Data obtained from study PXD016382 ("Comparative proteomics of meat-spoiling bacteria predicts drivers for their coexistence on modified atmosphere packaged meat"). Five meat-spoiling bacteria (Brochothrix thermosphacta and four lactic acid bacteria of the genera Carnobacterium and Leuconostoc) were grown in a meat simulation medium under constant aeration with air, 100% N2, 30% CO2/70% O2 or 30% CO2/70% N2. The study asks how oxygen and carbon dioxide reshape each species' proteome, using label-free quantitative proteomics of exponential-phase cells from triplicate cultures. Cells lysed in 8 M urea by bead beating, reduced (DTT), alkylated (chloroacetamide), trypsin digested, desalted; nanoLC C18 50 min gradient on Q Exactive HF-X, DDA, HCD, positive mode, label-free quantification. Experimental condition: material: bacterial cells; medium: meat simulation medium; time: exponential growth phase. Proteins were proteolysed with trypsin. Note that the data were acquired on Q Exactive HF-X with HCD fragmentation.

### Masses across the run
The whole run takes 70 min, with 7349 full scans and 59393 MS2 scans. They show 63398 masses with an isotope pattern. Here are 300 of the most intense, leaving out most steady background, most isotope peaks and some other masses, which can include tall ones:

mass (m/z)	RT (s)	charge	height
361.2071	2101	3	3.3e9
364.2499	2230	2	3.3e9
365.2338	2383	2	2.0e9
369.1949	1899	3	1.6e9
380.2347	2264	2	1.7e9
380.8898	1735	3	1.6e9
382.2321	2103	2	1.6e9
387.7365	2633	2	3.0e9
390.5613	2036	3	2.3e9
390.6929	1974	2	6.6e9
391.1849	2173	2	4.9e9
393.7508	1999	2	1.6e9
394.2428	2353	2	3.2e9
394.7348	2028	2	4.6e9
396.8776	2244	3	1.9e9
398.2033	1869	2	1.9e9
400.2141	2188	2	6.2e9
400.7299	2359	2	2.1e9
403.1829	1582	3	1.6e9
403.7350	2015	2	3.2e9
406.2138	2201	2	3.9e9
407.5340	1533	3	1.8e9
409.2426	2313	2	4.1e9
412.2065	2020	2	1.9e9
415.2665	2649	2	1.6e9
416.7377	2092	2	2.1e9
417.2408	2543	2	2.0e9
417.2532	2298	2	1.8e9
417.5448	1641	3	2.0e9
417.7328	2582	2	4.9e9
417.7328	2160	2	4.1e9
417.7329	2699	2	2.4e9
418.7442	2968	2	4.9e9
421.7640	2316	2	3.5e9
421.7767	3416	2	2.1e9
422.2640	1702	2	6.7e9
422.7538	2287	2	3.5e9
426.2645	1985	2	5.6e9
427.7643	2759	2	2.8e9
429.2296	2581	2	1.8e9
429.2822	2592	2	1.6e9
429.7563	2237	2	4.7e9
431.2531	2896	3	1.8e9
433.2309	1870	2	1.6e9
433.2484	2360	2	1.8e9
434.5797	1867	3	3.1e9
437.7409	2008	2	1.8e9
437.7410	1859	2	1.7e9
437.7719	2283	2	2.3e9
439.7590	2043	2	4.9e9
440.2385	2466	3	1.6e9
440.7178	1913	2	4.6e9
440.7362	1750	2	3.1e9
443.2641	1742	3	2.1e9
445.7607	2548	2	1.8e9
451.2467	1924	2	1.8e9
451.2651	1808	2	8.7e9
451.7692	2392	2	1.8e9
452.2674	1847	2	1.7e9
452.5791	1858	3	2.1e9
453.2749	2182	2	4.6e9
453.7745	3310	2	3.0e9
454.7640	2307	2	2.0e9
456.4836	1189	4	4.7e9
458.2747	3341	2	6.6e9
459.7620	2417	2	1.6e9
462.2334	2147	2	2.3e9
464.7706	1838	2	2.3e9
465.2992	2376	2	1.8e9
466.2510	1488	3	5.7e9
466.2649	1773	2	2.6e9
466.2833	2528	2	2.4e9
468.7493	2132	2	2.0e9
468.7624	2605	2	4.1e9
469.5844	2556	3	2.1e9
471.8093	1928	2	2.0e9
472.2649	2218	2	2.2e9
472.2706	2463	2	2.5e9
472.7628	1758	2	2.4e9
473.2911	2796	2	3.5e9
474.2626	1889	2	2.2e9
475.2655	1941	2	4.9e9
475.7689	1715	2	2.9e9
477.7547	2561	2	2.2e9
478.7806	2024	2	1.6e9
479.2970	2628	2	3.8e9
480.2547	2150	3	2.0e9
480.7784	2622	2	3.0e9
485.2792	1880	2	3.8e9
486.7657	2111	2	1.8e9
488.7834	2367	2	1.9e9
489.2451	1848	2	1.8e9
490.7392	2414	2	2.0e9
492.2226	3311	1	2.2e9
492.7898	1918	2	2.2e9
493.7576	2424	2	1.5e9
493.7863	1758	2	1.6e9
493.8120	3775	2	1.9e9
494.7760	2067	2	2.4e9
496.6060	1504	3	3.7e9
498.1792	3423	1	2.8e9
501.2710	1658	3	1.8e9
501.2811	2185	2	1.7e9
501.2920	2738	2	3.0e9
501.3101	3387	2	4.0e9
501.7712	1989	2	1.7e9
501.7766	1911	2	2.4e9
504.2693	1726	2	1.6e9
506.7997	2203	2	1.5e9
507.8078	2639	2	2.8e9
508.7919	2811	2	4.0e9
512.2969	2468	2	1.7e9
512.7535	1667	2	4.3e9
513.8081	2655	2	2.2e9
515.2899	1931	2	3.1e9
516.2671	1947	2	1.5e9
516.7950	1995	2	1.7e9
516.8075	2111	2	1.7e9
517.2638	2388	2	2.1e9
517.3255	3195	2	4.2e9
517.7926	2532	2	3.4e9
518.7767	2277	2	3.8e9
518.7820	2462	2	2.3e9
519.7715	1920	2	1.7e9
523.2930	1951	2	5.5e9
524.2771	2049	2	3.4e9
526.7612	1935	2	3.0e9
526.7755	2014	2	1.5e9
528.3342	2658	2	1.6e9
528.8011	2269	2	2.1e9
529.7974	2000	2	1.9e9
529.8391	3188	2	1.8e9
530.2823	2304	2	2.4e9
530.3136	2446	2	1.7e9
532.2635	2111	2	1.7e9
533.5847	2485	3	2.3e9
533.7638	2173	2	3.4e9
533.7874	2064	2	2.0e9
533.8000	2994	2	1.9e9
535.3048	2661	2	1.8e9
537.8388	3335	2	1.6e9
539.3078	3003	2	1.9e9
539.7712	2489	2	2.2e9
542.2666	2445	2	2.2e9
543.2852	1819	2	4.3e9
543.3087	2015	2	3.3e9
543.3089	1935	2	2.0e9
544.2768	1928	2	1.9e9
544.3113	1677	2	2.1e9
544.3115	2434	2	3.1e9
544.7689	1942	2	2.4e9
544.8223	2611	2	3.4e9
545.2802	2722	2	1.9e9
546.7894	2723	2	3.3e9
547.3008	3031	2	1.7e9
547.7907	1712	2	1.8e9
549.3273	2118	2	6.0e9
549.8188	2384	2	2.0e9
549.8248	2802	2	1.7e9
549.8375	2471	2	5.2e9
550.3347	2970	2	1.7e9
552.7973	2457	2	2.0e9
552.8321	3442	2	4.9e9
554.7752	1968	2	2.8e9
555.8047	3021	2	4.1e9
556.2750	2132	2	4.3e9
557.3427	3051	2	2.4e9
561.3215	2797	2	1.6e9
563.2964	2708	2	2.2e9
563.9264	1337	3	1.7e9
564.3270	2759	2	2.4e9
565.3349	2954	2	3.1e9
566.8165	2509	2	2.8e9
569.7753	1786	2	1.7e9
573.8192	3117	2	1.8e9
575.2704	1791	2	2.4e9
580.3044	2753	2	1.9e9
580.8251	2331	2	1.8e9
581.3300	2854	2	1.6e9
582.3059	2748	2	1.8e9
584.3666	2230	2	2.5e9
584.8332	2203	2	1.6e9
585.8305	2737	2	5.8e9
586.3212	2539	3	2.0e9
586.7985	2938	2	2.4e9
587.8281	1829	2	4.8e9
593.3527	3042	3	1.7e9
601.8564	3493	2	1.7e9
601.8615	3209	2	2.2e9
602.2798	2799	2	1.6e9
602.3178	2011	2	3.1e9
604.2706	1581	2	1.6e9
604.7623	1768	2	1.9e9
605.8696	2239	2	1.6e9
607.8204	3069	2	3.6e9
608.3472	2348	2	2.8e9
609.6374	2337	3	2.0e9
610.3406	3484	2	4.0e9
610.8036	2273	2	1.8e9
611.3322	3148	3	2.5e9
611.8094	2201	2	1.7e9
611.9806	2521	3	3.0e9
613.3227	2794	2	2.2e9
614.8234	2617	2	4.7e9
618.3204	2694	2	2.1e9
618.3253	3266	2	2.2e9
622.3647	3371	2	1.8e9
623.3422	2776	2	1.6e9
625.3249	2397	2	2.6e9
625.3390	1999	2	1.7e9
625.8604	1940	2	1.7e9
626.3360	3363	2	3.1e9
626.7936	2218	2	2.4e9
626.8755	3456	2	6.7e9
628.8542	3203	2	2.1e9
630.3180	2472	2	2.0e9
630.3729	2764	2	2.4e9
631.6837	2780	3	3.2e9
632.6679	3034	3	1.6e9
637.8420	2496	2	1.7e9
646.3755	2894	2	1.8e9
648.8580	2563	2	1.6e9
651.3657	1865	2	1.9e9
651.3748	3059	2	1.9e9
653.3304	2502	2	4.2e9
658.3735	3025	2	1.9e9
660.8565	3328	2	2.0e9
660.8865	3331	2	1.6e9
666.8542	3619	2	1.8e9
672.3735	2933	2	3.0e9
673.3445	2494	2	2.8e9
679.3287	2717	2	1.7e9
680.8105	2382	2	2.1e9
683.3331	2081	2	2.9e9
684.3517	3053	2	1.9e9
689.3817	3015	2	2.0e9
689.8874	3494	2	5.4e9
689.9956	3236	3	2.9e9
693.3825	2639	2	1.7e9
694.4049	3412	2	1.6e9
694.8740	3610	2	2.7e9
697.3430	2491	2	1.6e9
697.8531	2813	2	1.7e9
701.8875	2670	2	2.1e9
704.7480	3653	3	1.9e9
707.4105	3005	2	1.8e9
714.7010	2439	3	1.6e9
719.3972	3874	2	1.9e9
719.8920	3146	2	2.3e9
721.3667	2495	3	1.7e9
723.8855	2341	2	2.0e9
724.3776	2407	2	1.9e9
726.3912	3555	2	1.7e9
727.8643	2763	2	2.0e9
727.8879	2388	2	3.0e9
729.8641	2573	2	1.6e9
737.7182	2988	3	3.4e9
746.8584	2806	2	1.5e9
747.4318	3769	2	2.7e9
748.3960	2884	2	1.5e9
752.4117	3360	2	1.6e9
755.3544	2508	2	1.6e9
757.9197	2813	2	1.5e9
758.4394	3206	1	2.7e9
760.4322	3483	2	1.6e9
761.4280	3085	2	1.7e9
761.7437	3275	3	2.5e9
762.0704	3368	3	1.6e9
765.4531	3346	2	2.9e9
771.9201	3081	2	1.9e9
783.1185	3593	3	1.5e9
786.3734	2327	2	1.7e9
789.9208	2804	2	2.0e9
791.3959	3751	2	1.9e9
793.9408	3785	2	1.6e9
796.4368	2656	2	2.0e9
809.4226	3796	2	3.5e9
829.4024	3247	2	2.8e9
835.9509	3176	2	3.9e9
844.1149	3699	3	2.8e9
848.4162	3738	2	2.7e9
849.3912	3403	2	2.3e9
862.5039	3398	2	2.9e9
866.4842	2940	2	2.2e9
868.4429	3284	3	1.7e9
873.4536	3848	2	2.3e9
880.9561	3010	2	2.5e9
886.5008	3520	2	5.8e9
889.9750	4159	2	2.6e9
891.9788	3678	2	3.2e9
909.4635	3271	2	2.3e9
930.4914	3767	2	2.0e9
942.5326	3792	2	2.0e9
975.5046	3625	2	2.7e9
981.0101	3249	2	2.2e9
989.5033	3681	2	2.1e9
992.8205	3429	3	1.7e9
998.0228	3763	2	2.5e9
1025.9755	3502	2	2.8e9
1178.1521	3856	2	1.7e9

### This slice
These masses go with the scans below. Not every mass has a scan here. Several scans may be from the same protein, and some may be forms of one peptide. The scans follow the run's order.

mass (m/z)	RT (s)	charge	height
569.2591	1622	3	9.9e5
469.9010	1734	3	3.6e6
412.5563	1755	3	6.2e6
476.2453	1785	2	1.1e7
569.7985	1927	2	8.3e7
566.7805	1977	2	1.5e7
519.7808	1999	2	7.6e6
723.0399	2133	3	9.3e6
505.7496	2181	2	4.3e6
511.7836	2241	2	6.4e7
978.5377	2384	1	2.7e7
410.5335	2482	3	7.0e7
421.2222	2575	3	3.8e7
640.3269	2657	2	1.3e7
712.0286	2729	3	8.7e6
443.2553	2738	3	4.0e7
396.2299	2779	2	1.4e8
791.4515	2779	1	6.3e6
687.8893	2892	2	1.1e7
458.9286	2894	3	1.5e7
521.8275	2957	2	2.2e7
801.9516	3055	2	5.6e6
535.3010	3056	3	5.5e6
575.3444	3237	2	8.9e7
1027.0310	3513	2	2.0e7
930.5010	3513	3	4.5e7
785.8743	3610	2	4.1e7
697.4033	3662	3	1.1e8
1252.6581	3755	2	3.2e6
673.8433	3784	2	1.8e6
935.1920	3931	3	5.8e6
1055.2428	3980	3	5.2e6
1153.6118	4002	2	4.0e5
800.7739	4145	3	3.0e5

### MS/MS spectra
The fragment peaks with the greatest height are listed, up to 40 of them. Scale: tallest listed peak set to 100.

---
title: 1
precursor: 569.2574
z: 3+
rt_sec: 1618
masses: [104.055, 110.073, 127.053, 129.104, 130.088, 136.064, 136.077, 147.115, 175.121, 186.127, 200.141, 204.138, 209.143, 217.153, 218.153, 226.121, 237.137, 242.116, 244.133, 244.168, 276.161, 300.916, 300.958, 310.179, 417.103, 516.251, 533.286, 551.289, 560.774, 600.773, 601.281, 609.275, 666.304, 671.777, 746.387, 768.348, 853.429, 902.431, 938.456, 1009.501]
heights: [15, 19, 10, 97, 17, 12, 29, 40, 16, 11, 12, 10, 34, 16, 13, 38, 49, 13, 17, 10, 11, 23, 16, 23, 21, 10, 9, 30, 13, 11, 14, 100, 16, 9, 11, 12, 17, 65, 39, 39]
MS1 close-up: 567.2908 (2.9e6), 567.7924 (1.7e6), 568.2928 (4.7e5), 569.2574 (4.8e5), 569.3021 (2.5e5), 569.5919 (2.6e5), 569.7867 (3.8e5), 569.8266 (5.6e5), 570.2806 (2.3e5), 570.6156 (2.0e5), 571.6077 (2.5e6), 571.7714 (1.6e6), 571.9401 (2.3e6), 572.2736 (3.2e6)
Marked peaks: -
Potential peptides: unknown

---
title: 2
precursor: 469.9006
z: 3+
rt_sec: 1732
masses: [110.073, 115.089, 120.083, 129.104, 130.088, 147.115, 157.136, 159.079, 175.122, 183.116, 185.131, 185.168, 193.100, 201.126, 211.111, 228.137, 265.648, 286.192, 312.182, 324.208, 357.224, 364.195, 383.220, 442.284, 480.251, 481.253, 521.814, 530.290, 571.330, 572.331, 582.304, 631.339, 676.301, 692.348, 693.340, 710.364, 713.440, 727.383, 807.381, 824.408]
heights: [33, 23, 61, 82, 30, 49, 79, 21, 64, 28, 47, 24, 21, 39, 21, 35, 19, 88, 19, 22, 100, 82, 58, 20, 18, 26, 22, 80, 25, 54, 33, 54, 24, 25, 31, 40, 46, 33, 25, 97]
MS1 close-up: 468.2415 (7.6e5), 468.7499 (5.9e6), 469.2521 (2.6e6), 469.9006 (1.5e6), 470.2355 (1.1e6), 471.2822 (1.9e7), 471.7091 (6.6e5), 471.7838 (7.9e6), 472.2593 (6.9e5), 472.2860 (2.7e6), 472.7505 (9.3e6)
Marked peaks: y1 = 175.12, y2 = 312.18, y3 = 383.22, y4 = 530.29, y4²⁺ = 265.65, y5 = 631.34, b6 = 676.30, immonium H = 110.07, immonium F = 120.08
Potential peptides:
1. M(+15.99)KDVDATTFAHR 0.99

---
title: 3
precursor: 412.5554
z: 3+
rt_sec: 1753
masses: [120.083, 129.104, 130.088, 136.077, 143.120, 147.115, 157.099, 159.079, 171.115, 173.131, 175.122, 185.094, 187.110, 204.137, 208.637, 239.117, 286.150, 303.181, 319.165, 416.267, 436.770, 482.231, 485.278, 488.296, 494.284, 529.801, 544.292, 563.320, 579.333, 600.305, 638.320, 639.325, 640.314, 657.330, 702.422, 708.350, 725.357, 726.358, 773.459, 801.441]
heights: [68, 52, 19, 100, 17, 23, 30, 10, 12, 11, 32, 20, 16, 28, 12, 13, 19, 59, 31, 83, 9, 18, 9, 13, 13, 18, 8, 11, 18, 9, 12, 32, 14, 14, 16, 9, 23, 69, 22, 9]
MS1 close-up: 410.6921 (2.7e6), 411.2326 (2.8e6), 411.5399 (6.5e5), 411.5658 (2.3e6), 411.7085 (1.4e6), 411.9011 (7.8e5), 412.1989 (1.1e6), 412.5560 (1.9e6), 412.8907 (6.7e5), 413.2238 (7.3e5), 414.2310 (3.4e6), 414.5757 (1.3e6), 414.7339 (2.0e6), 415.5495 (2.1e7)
Marked peaks: y1 = 175.12, y2 = 303.18, y3 = 416.27, y3²⁺ = 208.64, y4 = 579.33, b4 = 485.28, b5 = 600.31, b6 = 657.33, b6-H2O = 639.33, immonium Y = 136.08
Potential peptides:
1. KLENDGYIQR 0.99

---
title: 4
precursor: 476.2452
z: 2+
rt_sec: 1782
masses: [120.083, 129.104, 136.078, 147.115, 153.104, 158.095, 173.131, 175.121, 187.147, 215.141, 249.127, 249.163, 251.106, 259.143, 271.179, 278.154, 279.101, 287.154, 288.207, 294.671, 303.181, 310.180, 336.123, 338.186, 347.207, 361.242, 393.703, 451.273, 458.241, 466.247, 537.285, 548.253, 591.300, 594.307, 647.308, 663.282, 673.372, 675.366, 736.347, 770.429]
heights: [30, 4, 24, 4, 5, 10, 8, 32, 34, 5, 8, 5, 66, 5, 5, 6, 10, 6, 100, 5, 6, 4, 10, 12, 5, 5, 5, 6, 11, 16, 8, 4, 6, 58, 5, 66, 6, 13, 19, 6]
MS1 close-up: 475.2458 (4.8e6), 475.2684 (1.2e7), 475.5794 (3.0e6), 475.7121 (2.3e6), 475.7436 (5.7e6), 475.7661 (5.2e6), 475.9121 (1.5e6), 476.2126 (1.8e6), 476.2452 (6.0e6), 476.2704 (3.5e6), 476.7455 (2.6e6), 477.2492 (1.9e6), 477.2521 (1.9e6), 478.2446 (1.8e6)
Marked peaks: y1 = 175.12, y2 = 338.19, y3 = 451.27, y4²⁺ = 294.67, y5 = 675.37, y1-NH3 = 158.10, y6-H2O²⁺ = 393.70, a2 = 249.13, immonium F = 120.08, immonium Y = 136.08
Potential peptides:
1. FESHIYR 0.99

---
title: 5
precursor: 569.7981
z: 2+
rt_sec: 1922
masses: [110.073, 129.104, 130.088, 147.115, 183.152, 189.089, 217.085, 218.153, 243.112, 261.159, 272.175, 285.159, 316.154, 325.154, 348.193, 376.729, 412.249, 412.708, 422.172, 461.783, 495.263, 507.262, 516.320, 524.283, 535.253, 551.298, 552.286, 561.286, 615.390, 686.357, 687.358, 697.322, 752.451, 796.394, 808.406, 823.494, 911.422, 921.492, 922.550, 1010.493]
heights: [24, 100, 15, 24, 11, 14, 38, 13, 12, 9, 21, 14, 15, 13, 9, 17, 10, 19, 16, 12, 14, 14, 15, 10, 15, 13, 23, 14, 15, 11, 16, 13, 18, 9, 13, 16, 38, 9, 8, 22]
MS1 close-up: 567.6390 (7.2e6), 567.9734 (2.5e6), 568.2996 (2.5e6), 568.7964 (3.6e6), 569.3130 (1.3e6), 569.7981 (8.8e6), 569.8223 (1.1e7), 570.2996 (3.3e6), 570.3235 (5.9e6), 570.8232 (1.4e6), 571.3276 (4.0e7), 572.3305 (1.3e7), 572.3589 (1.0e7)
Marked peaks: y1 = 147.12, y2 = 261.16, y3 = 348.19, y4 = 495.26, y6 = 697.32, y7 = 796.39, y8 = 911.42, y9 = 1010.49, y1-H2O = 129.10, y1-NH3 = 130.09, precursor-NH3²⁺ = 561.29
Potential peptides:
1. KVDVSDFSNK 0.99
Likely co-fragmented peptide: SEVAHVANLAK/2 at m/z 569.82, with b2 = 217.09, y2 = 218.15, b3 = 316.15, y5 = 516.32, y6 = 615.39, y7 = 752.45, b8 = 808.41, y8 = 823.49, b9 = 921.49

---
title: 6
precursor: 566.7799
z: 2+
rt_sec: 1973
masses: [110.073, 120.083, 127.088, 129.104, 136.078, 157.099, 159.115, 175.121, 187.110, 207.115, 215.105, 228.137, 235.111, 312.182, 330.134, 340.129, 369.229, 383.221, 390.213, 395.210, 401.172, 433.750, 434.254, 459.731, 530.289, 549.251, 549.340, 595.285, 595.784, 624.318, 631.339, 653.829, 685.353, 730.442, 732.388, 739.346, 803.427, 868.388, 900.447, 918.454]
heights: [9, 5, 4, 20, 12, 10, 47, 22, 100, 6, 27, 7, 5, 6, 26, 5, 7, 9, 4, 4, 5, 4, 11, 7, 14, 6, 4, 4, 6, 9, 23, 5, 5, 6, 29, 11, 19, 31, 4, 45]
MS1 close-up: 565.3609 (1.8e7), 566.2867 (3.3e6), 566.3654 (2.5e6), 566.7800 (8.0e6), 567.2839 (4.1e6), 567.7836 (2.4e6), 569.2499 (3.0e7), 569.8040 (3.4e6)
Against scan 2, the neutral mass is about 275.13 Da lighter. Recurring here: scan 2's y1, y2, y3, y4 and y5. Moved by the same mass: scan 2's b6 to 401.17 (b4 here).
Marked peaks: y1 = 175.12, y2 = 312.18, y3 = 383.22, y4 = 530.29, y5 = 631.34, y6 = 732.39, y7 = 803.43, y8 = 918.45, y8²⁺ = 459.73, b2 = 215.11, b3 = 330.13, b4 = 401.17, y8-H2O = 900.45, a2 = 187.11, immonium H = 110.07, immonium F = 120.08
Potential peptides:
1. DVDATTFAHR 0.99

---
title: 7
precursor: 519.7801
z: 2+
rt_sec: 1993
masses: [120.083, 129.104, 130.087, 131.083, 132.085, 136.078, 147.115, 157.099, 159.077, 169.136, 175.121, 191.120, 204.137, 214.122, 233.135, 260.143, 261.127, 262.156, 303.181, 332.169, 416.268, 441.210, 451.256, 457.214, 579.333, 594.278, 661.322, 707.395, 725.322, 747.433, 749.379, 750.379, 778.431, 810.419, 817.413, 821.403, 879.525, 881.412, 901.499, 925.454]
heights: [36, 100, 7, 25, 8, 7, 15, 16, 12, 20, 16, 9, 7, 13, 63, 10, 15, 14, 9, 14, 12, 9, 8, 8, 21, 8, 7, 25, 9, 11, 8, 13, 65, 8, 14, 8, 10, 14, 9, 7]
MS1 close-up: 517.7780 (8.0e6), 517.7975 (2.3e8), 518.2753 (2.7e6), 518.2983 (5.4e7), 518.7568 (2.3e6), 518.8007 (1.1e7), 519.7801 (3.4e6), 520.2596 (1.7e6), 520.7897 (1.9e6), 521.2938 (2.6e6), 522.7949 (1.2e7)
Marked peaks: y1 = 175.12, y4 = 416.27, y5 = 579.33, y6 = 707.40, y7 = 778.43, b2 = 261.13, b3 = 332.17, a2 = 233.14, immonium Y = 136.08
Potential peptides:
1. M(+15.99)IAQYAVAR 0.99

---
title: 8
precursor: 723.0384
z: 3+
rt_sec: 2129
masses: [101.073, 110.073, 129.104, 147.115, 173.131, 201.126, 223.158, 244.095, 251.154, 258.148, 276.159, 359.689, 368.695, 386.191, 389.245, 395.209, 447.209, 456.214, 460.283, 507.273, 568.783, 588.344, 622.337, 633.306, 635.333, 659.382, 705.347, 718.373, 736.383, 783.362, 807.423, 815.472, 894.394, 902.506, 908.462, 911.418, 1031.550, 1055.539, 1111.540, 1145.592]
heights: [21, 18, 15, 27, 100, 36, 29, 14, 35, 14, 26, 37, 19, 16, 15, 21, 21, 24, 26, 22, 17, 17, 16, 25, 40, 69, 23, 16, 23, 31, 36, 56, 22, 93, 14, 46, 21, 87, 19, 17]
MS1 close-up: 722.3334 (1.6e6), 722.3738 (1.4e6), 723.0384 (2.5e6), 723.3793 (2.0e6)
Marked peaks: y1 = 147.12, y2 = 276.16, y3 = 389.25, y4 = 460.28, y5 = 588.34, y6 = 659.38, y8 = 815.47, y9 = 902.51, y10 = 1031.55, y11 = 1145.59, b2 = 251.15, b5 = 507.27, b6 = 635.33, b7 = 736.38, b7²⁺ = 368.70, b8 = 807.42, b9 = 908.46, b11²⁺ = 568.78, b12²⁺ = 633.31, y1-H2O = 129.10, y2-H2O = 258.15, b7-H2O = 718.37, b7-H2O²⁺ = 359.69, b8-H2O²⁺ = 395.21, a2 = 223.16, int. NE = 244.10, immonium Q = 101.07, immonium H = 110.07
Potential peptides:
1. HIANAQTATNNESGVAQAIEK 0.99

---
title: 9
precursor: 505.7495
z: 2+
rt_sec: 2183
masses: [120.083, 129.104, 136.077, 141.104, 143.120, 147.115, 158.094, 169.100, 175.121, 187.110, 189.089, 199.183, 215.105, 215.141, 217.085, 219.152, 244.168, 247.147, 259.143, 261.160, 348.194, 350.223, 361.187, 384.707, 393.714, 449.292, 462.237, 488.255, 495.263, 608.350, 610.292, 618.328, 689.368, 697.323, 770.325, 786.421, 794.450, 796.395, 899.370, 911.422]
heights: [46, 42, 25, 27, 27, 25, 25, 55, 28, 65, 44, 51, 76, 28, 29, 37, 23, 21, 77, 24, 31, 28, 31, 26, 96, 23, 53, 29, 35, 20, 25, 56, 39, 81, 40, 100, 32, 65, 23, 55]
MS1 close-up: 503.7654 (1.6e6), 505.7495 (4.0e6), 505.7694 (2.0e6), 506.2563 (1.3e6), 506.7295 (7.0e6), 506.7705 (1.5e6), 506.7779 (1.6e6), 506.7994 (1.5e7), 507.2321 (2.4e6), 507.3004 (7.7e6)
Relative to scan 5, this peptide measures about 128.10 Da lighter. Recurring here: scan 5's y1, y2, y3, y4, y6, y7 and y8.
Marked peaks: y1 = 147.12, y2 = 261.16, y3 = 348.19, y4 = 495.26, y5 = 610.29, y6 = 697.32, y7 = 796.40, y8 = 911.42, b2 = 215.11, y1-H2O = 129.10, a2 = 187.11, immonium F = 120.08
Potential peptides:
1. VDVSDFSNK 0.99

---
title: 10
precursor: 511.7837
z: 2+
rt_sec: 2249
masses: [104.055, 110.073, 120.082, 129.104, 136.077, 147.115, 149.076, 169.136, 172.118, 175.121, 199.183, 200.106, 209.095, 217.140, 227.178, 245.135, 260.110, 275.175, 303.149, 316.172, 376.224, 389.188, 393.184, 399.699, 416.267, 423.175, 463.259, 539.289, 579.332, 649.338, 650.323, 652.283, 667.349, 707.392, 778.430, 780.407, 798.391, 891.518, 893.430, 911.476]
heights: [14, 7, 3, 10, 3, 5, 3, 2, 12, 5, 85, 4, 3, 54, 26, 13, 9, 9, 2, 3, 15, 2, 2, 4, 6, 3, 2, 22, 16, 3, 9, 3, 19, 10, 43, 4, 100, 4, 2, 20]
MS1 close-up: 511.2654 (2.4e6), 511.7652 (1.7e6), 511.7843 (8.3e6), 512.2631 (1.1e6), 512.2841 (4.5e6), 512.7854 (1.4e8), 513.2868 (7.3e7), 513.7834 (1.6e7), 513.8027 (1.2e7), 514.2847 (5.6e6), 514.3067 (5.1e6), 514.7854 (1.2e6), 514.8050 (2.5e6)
Against scan 7, the neutral mass is about 15.99 Da lighter. Recurring here: scan 7's y1, y4, y5, y6 and y7. Shifted by that mass: scan 7's b2 to 245.14, b3 to 316.17.
Marked peaks: y1 = 175.12, y4 = 416.27, y5 = 579.33, y6 = 707.39, y7 = 778.43, y8 = 891.52, b2 = 245.14, b3 = 316.17, a2 = 217.14, immonium M = 104.06, immonium Y = 136.08
Potential peptides:
1. MIAQYAVAR 0.99

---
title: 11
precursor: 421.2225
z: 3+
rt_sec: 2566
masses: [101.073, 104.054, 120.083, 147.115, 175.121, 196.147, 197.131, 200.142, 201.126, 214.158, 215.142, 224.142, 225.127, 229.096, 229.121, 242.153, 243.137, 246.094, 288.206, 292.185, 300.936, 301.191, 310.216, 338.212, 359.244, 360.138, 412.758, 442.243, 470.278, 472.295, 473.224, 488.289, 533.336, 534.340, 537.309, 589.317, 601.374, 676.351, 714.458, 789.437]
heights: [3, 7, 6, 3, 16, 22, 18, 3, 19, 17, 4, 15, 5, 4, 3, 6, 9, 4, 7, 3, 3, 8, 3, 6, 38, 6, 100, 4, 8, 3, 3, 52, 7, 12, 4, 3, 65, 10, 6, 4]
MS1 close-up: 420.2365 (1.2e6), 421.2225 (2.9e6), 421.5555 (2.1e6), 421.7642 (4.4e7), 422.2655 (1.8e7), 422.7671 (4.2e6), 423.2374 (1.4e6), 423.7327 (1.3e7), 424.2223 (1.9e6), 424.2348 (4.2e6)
Marked peaks: y1 = 147.12, y4 = 442.24, y5 = 589.32, y6 = 676.35, y7 = 789.44, b2 = 246.09, b3 = 360.14, b4 = 473.22, immonium M = 104.05, immonium F = 120.08
Potential peptides:
1. MNNIISFGTHK 0.90

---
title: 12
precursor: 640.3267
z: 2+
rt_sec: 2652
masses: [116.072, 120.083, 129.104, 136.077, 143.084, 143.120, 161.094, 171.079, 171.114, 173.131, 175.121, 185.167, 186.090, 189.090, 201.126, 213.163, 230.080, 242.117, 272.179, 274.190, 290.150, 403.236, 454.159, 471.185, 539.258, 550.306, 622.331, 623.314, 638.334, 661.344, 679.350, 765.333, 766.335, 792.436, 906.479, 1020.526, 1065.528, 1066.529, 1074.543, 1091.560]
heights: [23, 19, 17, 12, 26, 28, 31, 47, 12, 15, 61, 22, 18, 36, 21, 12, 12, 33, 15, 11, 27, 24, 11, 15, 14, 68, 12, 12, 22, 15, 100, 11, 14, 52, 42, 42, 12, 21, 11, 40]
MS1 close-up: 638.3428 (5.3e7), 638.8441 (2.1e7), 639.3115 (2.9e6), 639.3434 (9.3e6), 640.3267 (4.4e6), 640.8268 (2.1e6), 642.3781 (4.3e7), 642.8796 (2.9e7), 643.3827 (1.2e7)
Marked peaks: y1 = 175.12, y2 = 290.15, y3 = 403.24, y4 = 550.31, y5 = 679.35, y6 = 792.44, y7 = 906.48, y8 = 1020.53, y9 = 1091.56, b2 = 189.09, y5-H2O = 661.34, y9-NH3 = 1074.54, b2-H2O = 171.08, b3-H2O = 242.12, b5-NH3 = 471.19, a2 = 161.09, int. AN = 186.09, immonium F = 120.08
Potential peptides:
1. STANNLEFIDR 0.99

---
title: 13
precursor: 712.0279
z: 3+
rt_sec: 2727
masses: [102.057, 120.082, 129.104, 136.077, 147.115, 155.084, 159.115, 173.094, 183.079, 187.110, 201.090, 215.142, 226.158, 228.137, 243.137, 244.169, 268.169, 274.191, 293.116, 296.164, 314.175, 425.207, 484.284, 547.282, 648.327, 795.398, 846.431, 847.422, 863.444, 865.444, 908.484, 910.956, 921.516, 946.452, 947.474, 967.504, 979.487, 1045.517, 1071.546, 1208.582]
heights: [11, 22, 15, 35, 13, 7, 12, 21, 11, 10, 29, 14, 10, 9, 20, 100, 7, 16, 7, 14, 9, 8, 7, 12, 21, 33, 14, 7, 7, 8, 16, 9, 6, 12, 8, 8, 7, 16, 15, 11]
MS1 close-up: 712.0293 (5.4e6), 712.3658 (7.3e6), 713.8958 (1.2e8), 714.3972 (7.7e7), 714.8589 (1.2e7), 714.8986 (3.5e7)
Marked peaks: y1 = 147.12, y2 = 244.17, y5 = 547.28, y6 = 648.33, y7 = 795.40, y8 = 908.48, y9 = 1071.55, y15²⁺ = 846.43, y16²⁺ = 910.96, y17²⁺ = 967.50, b2 = 201.09, b3 = 314.18, y1-H2O = 129.10, y2-H2O = 226.16, b2-H2O = 183.08, b3-H2O = 296.16, b4-H2O = 425.21, b9-H2O = 946.45, b10-H2O = 1045.52, b11-H2O = 1208.58, a1 = 102.06, a2 = 173.09, int. LE-CO = 215.14, int. QV = 228.14, int. LE = 243.14, immonium F = 120.08, immonium Y = 136.08
Potential peptides:
1. EALEAQGHQVYIFTSTDPK 0.99

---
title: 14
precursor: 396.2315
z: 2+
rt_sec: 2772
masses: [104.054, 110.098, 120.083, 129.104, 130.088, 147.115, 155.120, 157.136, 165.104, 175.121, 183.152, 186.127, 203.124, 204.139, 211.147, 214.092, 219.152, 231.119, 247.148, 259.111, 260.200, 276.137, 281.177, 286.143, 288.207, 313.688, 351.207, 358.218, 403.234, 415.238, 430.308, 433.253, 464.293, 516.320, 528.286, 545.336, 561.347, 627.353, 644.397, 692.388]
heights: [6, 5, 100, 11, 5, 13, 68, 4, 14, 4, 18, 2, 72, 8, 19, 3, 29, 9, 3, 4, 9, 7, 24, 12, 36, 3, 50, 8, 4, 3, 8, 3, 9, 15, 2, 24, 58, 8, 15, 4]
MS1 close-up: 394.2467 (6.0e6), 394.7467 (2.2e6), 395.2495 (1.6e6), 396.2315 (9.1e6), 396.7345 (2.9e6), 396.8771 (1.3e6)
Marked peaks: y1 = 147.12, y2 = 204.14, y3 = 351.21, y4 = 464.29, y5 = 561.35, y5²⁺ = 281.18, y6 = 692.39, b2 = 231.12, y1-H2O = 129.10, y1-NH3 = 130.09, y2-H2O = 186.13, a2 = 203.12, int. PI-CO = 183.15, int. PI = 211.15, int. PIF = 358.22, int. PIFG = 415.24, immonium M = 104.05, immonium F = 120.08
Potential peptides:
1. VMPIFGK 0.90

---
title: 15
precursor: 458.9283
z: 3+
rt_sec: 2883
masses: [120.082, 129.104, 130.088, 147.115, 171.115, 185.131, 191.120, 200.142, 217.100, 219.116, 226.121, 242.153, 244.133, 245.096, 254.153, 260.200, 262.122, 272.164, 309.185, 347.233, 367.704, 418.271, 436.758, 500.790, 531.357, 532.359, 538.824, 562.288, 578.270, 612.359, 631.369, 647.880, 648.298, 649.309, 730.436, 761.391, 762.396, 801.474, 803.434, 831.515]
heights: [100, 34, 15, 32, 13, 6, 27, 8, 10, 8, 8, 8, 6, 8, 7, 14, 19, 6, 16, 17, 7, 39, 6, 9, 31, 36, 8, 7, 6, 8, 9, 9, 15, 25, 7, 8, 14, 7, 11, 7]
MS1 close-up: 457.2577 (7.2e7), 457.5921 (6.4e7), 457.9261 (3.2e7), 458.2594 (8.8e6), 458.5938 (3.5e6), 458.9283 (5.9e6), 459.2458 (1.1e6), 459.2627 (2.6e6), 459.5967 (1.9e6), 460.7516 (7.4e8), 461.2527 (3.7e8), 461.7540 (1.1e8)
Marked peaks: y1 = 147.12, y2 = 260.20, y5 = 631.37, y6 = 730.44, y7 = 801.47, y8²⁺ = 436.76, y10²⁺ = 500.79, b2 = 262.12, y1-H2O = 129.10, y1-NH3 = 130.09, b2-NH3 = 245.10, int. LGA = 242.15, immonium F = 120.08
Potential peptides:
1. FNLGAAAVHYAIK 0.99

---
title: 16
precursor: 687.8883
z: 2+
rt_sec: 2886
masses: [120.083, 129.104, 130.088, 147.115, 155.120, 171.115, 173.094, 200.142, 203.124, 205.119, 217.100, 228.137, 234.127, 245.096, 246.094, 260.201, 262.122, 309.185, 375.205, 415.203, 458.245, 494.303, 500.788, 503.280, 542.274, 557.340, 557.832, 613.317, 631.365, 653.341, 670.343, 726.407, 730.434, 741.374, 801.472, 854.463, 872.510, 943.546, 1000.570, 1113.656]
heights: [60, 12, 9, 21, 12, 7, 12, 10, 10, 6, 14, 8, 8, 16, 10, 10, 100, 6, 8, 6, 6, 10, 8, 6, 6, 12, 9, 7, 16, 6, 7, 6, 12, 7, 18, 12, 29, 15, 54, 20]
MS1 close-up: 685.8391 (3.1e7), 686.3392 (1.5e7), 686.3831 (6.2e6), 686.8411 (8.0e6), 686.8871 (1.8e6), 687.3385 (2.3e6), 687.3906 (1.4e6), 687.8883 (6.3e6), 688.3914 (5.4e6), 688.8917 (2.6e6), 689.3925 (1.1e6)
The same neutral mass as scan 15, in a different charge state and at about the same time. The peaks in common include scan 15's b2, y1, y2, y5, y6, y7 and y10²⁺.
Marked peaks: y1 = 147.12, y2 = 260.20, y4 = 494.30, y5 = 631.37, y6 = 730.43, y7 = 801.47, y8 = 872.51, y9 = 943.55, y10 = 1000.57, y10²⁺ = 500.79, y11 = 1113.66, b2 = 262.12, b3 = 375.21, y1-H2O = 129.10, y1-NH3 = 130.09, b2-NH3 = 245.10, b4-NH3 = 415.20, b8-H2O = 726.41, a2 = 234.13, int. LG = 171.12, int. NL-CO = 200.14, int. NL = 228.14, immonium F = 120.08
Potential peptides:
1. FNLGAAAVHYAIK 0.99

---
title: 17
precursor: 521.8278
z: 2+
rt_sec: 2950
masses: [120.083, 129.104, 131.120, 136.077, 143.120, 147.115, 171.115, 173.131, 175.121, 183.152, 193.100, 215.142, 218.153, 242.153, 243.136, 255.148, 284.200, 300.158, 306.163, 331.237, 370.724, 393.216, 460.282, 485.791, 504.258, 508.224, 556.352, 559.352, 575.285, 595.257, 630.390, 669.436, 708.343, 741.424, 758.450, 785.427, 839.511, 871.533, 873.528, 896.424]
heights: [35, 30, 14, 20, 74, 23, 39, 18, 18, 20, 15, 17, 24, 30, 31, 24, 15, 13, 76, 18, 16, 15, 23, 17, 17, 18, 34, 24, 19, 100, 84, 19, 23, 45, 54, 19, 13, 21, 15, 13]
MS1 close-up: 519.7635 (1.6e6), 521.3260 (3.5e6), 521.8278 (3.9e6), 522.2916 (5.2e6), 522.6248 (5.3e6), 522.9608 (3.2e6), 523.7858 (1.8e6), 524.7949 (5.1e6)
Marked peaks: y1 = 147.12, y2 = 218.15, y3 = 331.24, y4 = 460.28, y5 = 559.35, y6 = 630.39, y7 = 758.45, y8 = 871.53, b2 = 171.12, b3 = 284.20, y1-H2O = 129.10, y7-NH3 = 741.42, y7-H2O²⁺ = 370.72, a2 = 143.12, int. EI-CO = 215.14, int. IQ = 242.15, int. EI = 243.14, int. AVE = 300.16
Potential peptides:
1. GLIQAVEIAK via the M+1 peak 0.99

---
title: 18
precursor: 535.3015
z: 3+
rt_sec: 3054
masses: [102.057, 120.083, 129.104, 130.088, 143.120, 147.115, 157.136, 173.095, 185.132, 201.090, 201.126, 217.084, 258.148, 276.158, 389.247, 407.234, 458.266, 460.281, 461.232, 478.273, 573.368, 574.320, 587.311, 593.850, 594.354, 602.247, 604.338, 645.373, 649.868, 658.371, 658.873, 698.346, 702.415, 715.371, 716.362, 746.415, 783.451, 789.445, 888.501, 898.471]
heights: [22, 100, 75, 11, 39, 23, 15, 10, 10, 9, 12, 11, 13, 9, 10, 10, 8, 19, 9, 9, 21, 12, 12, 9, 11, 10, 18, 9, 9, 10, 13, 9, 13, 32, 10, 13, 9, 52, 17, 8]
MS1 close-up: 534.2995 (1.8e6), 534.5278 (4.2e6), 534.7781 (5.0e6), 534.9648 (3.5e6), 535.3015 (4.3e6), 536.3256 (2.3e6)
Marked peaks: y1 = 147.12, y2 = 276.16, y3 = 389.25, y4 = 460.28, y5 = 573.37, y6 = 702.42, y7 = 789.45, b4 = 458.27, b5 = 587.31, b6 = 715.37, y1-H2O = 129.10, y1-NH3 = 130.09, y2-H2O = 258.15, b6-NH3 = 698.35, immonium E = 102.06
Potential peptides:
1. KSLEEQVSELALEK via the M+1 peak 0.99

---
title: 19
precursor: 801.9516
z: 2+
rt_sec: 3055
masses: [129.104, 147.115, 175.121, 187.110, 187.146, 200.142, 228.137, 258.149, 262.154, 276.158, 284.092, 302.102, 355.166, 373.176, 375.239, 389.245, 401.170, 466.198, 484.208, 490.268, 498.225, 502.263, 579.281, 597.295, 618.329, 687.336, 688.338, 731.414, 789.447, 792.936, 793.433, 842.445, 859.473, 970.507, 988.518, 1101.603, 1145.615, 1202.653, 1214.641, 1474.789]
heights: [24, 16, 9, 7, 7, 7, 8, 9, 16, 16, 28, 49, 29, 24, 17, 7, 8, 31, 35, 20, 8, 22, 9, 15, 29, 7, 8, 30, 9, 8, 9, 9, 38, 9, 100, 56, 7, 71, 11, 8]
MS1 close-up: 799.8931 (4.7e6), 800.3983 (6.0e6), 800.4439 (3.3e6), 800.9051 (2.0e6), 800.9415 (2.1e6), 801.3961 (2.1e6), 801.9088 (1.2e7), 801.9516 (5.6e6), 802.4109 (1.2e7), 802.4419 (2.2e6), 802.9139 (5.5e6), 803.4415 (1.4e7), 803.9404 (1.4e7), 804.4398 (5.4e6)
Marked peaks: y1 = 147.12, y2 = 276.16, y3 = 389.25, y7 = 789.45, y10 = 1145.62, y13 = 1474.79, b11 = 1214.64, y1-H2O = 129.10, y2-H2O = 258.15, precursor-H2O²⁺ = 792.94, precursor-NH3²⁺ = 793.43
Potential peptides:
1. KSLEEQVSELALEK 0.90

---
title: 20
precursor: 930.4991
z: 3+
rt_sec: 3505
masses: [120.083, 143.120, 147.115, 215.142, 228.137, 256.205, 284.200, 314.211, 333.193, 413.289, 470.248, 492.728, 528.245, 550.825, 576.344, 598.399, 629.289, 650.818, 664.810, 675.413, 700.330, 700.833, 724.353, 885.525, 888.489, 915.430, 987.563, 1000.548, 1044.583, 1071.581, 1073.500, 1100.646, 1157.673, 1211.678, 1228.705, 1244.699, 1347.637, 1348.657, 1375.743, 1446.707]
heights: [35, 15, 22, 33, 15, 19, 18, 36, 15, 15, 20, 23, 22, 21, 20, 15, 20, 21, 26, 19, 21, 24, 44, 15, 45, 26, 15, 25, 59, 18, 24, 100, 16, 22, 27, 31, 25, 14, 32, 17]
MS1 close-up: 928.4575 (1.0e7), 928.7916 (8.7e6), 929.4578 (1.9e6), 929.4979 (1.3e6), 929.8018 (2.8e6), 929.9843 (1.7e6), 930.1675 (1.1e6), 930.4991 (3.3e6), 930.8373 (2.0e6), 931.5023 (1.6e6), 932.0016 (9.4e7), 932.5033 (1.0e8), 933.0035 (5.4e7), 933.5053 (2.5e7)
Marked peaks: y1 = 147.12, y5 = 576.34, y6 = 675.41, y10 = 1100.65, y10²⁺ = 550.83, y11 = 1228.71, b8 = 915.43, b10 = 1073.50, b12²⁺ = 650.82, b13²⁺ = 724.35, y11-NH3 = 1211.68, b9-H2O²⁺ = 492.73, b10-H2O²⁺ = 528.25, int. LN = 228.14, int. IVT = 314.21, immonium F = 120.08
Potential peptides:
1. QRDESDAISALNFIQPSQIVTTNIK via the M+1 peak 0.90

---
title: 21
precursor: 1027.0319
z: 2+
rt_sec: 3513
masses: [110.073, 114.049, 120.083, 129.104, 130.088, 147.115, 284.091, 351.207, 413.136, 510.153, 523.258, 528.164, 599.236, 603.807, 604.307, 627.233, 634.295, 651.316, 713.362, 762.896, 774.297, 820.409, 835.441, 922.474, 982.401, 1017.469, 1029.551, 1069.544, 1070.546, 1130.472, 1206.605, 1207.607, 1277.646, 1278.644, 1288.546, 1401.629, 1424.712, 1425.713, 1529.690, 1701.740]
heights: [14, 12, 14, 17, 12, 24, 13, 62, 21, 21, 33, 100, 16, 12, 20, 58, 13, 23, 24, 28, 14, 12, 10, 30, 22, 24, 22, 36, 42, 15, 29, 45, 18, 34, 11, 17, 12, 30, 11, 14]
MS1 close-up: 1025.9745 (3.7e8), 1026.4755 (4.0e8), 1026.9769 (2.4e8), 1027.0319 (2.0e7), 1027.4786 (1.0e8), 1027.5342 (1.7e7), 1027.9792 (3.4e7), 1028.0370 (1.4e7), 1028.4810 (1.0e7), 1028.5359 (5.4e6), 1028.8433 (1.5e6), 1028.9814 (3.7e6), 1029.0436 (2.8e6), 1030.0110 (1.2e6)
Marked peaks: y1 = 147.12, y10 = 1029.55, y1-NH3 = 130.09
Potential peptides:
1. YQDELIYVPTGPLTNMAK 0.40
2. other 0.60

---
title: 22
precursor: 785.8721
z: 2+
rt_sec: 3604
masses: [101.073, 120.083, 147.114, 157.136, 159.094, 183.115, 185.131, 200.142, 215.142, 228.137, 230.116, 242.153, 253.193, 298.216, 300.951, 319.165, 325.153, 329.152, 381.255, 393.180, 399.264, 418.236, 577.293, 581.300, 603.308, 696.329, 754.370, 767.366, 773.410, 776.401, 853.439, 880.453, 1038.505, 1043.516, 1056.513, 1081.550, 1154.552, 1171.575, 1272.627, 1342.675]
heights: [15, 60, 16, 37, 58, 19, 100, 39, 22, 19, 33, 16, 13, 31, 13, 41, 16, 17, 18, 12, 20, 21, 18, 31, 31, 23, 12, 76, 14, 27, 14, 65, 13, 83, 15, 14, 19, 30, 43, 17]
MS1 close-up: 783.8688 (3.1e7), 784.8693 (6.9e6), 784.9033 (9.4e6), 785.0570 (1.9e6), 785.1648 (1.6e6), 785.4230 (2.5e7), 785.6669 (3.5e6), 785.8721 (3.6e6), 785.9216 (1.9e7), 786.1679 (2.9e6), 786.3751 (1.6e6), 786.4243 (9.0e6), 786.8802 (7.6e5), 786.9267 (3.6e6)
Marked peaks: y2 = 329.15, b9 = 1056.51, b9-H2O = 1038.51, immonium F = 120.08, immonium W = 159.09
Potential peptides:
1. HEPVTIYDTWFY 0.60
2. other 0.40

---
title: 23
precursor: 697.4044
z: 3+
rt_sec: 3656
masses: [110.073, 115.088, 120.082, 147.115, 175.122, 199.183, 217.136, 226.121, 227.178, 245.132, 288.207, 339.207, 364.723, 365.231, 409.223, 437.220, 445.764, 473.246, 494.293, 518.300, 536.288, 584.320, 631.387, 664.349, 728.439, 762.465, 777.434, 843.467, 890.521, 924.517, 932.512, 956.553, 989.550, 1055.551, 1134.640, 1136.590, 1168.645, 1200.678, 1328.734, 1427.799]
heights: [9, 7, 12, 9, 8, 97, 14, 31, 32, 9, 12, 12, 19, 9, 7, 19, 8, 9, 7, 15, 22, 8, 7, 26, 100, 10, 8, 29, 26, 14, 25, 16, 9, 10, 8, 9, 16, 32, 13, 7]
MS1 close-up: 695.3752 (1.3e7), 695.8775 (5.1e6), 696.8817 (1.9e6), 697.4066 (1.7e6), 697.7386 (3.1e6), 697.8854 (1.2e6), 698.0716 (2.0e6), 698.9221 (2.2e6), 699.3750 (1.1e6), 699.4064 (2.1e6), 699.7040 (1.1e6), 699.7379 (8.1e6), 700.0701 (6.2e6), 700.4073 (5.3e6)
Marked peaks: y1 = 175.12, y2 = 288.21, y4 = 518.30, y5 = 631.39, y6 = 728.44, y6²⁺ = 364.72, y7 = 843.47, y8 = 956.55, y10 = 1200.68, y11 = 1328.73, y12 = 1427.80, y16²⁺ = 932.51, b2 = 227.18, b7 = 762.47, b8 = 890.52, b8²⁺ = 445.76, b9²⁺ = 494.29, b10 = 1134.64, a2 = 199.18, int. PF-CO = 217.14, int. QP = 226.12, int. PF = 245.13, int. ADLH = 437.22, int. PFID = 473.25, immonium H = 110.07, immonium F = 120.08
Potential peptides:
1. IIADLHVQPFIDPLTEIR 0.99

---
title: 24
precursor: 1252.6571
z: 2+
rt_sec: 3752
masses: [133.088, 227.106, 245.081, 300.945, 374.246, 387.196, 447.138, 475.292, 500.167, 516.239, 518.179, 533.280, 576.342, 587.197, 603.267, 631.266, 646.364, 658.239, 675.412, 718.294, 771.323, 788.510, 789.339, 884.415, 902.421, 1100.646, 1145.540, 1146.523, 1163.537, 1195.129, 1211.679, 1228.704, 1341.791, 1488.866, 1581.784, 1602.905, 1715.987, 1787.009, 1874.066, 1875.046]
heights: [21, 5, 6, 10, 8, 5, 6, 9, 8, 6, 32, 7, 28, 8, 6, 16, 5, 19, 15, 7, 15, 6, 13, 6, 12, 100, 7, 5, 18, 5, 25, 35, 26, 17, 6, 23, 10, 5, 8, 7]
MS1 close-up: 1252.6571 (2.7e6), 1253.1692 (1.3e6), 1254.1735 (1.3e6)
Marked peaks: y3 = 374.25, y4 = 475.29, y5 = 576.34, y6 = 675.41, y10 = 1100.65, y11 = 1228.70, y12 = 1341.79, y13 = 1488.87, y14 = 1602.91, y15 = 1715.99, y16 = 1787.01, y17 = 1874.07, b2 = 245.08, b4 = 447.14, b5 = 518.18, b6 = 631.27, b7 = 718.29, b8 = 789.34, b9 = 902.42, b11 = 1163.54, y11-NH3 = 1211.68, b5-H2O = 500.17, b8-H2O = 771.32, b9-H2O = 884.42, b11-NH3 = 1146.52, a6 = 603.27
Potential peptides:
1. DESDAISALNFIQPSQIVTTNIK 0.90

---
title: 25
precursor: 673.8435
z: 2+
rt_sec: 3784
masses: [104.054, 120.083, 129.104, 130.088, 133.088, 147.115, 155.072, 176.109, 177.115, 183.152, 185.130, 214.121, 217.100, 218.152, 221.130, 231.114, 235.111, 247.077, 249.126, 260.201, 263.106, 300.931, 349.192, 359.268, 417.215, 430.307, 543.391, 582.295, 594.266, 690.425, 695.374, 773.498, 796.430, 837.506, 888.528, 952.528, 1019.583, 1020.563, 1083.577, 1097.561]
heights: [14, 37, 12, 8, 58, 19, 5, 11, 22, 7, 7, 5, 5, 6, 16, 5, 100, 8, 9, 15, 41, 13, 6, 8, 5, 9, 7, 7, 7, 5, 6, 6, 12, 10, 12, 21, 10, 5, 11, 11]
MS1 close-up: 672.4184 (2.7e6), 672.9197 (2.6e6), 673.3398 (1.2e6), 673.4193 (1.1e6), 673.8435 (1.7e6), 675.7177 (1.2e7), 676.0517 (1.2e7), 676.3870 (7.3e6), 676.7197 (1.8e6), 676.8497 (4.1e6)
Marked peaks: y1 = 147.12, y2 = 260.20, y3 = 359.27, y4 = 430.31, y5 = 543.39, y6 = 690.43, y7 = 837.51, y8 = 952.53, y9 = 1083.58, b2 = 263.11, y1-H2O = 129.10, y1-NH3 = 130.09, y7-CH4SO = 773.50, y8-CH4SO = 888.53, a2 = 235.11, int. IA = 185.13, int. MD = 247.08, immonium M = 104.05, immonium F = 120.08
Potential peptides:
1. DFMDFM(+15.99)IAVLK via the M+1 peak 0.99

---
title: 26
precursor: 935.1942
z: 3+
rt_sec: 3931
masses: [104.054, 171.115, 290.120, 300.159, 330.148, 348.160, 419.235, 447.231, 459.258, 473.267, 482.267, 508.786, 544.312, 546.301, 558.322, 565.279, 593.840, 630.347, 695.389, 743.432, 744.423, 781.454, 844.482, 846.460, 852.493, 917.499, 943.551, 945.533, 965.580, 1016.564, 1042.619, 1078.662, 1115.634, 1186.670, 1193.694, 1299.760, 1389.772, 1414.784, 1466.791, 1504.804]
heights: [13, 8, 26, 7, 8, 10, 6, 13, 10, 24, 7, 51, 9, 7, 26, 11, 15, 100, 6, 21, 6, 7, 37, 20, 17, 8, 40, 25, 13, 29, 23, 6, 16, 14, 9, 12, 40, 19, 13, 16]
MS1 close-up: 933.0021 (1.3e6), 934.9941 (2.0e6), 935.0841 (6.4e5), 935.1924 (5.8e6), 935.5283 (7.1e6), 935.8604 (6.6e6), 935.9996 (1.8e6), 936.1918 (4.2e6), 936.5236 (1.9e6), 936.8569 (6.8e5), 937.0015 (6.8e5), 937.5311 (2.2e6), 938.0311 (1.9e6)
Marked peaks: y5 = 630.35, y6 = 743.43, y7 = 844.48, y8 = 943.55, y9 = 1042.62, y12 = 1389.77, y12²⁺ = 695.39, y13 = 1504.80, b6 = 565.28, b9 = 846.46, b10 = 945.53, b10²⁺ = 473.27, b11 = 1016.56, b11²⁺ = 508.79, b12 = 1115.63, b12²⁺ = 558.32, b13 = 1186.67, b13²⁺ = 593.84, b14 = 1299.76, b15 = 1414.78, int. AV = 171.12, int. AID = 300.16, int. PSY-H2O = 330.15, int. PSY = 348.16, int. PSYV = 447.23, int. PSYVV = 546.30, immonium M = 104.05
Potential peptides:
1. GAALHDPLAVAVAIDPSYVVTIPLNMR 0.99
Likely co-fragmented peptide: TGMLSDADLIATVVTAYK/2 at m/z 935.00, with b3 = 290.12, y4 = 482.27, y7 = 781.45, y8 = 852.49, y9 = 965.58, y10 = 1078.66, y11 = 1193.69, y14 = 1466.79

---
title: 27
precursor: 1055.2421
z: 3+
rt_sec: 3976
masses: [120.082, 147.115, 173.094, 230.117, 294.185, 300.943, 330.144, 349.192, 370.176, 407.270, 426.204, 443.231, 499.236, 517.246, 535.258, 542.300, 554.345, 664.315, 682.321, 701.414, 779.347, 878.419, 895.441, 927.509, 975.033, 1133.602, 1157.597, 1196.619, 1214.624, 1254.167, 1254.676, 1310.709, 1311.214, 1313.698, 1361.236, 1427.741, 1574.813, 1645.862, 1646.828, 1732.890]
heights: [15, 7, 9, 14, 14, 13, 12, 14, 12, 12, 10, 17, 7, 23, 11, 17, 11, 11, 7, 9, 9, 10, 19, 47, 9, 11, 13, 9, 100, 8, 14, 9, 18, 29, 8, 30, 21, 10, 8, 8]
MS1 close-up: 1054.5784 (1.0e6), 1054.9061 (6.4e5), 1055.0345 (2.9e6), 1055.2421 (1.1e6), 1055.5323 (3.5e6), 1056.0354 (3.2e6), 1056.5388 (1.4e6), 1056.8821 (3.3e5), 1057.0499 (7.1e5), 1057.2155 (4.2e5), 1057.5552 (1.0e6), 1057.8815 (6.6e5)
Marked peaks: y1 = 147.12, y16²⁺ = 975.03, y21²⁺ = 1254.17, b4 = 330.14, b5 = 443.23, b6 = 542.30, b13 = 1310.71, b5-NH3 = 426.20, b12-NH3 = 1196.62, b17-NH3 = 1732.89, immonium F = 120.08, y21²⁺ isotope = 1254.68
Potential peptides:
1. SGGQLVILETSQPDNPLVKPFWQLYFGK via the M+2 peak 0.55
2. SGGQLVILETSQ(+0.98)PDNPLVKPFWQLYFGK via the M+1 peak 0.30
3. other 0.15

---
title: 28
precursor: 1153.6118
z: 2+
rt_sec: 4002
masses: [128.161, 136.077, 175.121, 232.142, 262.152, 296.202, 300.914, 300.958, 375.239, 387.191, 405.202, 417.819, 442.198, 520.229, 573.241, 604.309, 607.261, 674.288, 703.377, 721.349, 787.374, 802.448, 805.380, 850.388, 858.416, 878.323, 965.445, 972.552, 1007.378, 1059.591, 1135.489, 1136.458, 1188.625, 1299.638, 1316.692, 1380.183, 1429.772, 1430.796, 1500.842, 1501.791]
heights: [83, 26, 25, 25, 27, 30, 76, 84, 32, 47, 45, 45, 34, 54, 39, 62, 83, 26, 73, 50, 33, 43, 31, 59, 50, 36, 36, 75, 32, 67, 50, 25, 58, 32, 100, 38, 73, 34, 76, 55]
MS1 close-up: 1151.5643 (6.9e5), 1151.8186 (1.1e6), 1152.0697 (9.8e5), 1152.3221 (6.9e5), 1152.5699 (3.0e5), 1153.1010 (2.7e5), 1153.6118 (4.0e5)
Marked peaks: y1 = 175.12, y2 = 262.15, y3 = 375.24, y5 = 604.31, y6 = 703.38, y7 = 802.45, y9 = 972.55, y10 = 1059.59, y11 = 1188.63, y12 = 1316.69, y13 = 1429.77, b8 = 805.38, b5-H2O = 442.20, b6-H2O = 573.24, b7-H2O = 674.29, b8-H2O = 787.37, b9-H2O = 858.42, int. ESGL = 387.19
Potential peptides:
1. TATDAMTLALQESGLVVNDLSR via the M+1 peak 0.99

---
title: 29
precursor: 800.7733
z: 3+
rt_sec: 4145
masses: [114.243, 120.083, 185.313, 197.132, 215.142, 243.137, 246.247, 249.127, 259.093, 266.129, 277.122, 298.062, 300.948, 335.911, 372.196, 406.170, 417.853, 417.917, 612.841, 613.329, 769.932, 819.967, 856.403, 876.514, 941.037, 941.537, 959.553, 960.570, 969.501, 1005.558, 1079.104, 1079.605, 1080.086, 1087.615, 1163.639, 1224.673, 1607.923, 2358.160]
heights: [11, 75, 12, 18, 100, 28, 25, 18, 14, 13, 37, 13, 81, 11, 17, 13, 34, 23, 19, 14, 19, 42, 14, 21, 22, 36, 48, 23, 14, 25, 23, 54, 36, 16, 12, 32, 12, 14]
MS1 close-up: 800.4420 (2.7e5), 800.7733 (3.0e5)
Marked peaks: y8 = 959.55, y9 = 1087.62, y10 = 1224.67, y10²⁺ = 612.84, y14²⁺ = 819.97, y15²⁺ = 876.51, y16²⁺ = 941.04, y17²⁺ = 1005.56, y18²⁺ = 1079.10, b2 = 243.14, b3-H2O = 372.20, a2 = 215.14, int. FE-CO = 249.13, int. EE = 259.09, int. HQ = 266.13, int. FE = 277.12, immonium F = 120.08, y16²⁺ isotope = 941.54, y18²⁺ isotope = 1079.61
Potential peptides:
1. EIFEELTTLVHQPAIWFVAR via the M+1 peak 0.90

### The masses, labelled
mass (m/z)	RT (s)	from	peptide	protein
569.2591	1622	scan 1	unknown	-
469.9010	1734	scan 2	M(+15.99)KDVDATTFAHR	Glycosyltransferase LafA, responsible for the formation of Glc-DAG (A0A9Q3XTK5)
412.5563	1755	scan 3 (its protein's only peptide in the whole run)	KLENDGYIQR	MarR family transcriptional regulator (A0A9Q3XTD7) (rests on one peptide)
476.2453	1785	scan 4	FESHIYR	Glycosyltransferase LafA, responsible for the formation of Glc-DAG (A0A9Q3XTK5)
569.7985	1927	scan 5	KVDVSDFSNK	ubiE
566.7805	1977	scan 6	DVDATTFAHR	Glycosyltransferase LafA, responsible for the formation of Glc-DAG (A0A9Q3XTK5)
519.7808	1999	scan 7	M(+15.99)IAQYAVAR	nadE
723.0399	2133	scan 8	HIANAQTATNNESGVAQAIEK	Cof-type HAD-IIB family hydrolase (A0A9Q3XS41)
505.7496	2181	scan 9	VDVSDFSNK	ubiE
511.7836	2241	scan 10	MIAQYAVAR	nadE
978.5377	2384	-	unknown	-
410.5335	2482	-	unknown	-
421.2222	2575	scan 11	MNNIISFGTHK	ubiE
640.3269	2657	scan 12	STANNLEFIDR	Cof-type HAD-IIB family hydrolase (A0A9Q3XS41)
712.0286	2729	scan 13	EALEAQGHQVYIFTSTDPK	Glycosyltransferase LafA, responsible for the formation of Glc-DAG (A0A9Q3XTK5)
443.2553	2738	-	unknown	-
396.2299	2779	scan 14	VMPIFGK	ubiE
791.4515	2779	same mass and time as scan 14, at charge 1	VMPIFGK	ubiE
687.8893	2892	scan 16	FNLGAAAVHYAIK	ubiE
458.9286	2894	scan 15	FNLGAAAVHYAIK	ubiE
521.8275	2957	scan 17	GLIQAVEIAK via the M+1 peak	Glycosyltransferase LafA, responsible for the formation of Glc-DAG (A0A9Q3XTK5)
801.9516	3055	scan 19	KSLEEQVSELALEK	Glycosyltransferase LafA, responsible for the formation of Glc-DAG (A0A9Q3XTK5)
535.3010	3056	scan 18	KSLEEQVSELALEK via the M+1 peak	Glycosyltransferase LafA, responsible for the formation of Glc-DAG (A0A9Q3XTK5)
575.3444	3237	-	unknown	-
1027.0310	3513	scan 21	YQDELIYVPTGPLTNMAK (only a guess)	Nucleoside hydrolase (A0A9Q3SWL2), if the peptide is right
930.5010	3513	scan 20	QRDESDAISALNFIQPSQIVTTNIK via the M+1 peak	nadE
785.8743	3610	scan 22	HEPVTIYDTWFY (uncertain)	nadE, if the peptide is right
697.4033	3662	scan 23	IIADLHVQPFIDPLTEIR	a variant or close relative of nadE
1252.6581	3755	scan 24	DESDAISALNFIQPSQIVTTNIK	nadE
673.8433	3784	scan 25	DFMDFM(+15.99)IAVLK via the M+1 peak	Nucleoside hydrolase (A0A9Q3SWL2)
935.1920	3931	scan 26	GAALHDPLAVAVAIDPSYVVTIPLNMR	Nucleoside hydrolase (A0A9Q3SWL2)
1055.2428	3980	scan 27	SGGQLVILETSQPDNPLVKPFWQLYFGK via the M+2 peak (uncertain)	ubiE
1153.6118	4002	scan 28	TATDAMTLALQESGLVVNDLSR via the M+1 peak	nadE
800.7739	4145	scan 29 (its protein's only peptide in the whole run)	EIFEELTTLVHQPAIWFVAR via the M+1 peak	MarR family transcriptional regulator (A0A9Q3XTD7) (rests on one peptide)

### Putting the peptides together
- Scans 2, 4, 6, 13, 17, 18 and 19: 6 peptides of Glycosyltransferase LafA, responsible for the formation of Glc-DAG (C122C_0974, A0A9Q3XTK5). These scans cover residues 26-44, 50-56, 74-83, 246-259 and 356-367 of its 409 residues.
- Scans 3 and 29: 2 peptides of MarR family transcriptional regulator (C122C_0063, A0A9Q3XTD7). These scans cover residues 5-24 and 74-83 of its 203 residues.
- Scans 5, 9, 11, 14, 15, 16 and 27: 6 peptides of Demethylmenaquinone methyltransferase (ubiE, A0A9Q3SYM8). These scans cover residues 24-34, 92-101, 147-181 and 224-236 of its 236 residues.
- Scans 7, 10, 20, 23, 24 and 28: 5 peptides of NH(3)-dependent NAD(+) synthetase (nadE, A0A9Q3XSL6) or of its close relatives. Scan 22 may belong here too.
- Scans 8 and 12: 2 peptides of Cof-type HAD-IIB family hydrolase (KIJ12_00285, A0A9Q3XS41). These scans cover residues 184-194 and 247-267 of its 272 residues.
- Scans 25 and 26: 2 peptides of Nucleoside hydrolase (KIJ12_03820, A0A9Q3SWL2). These scans cover residues 242-268 and 308-318 of its 319 residues. Scan 21 may belong here too.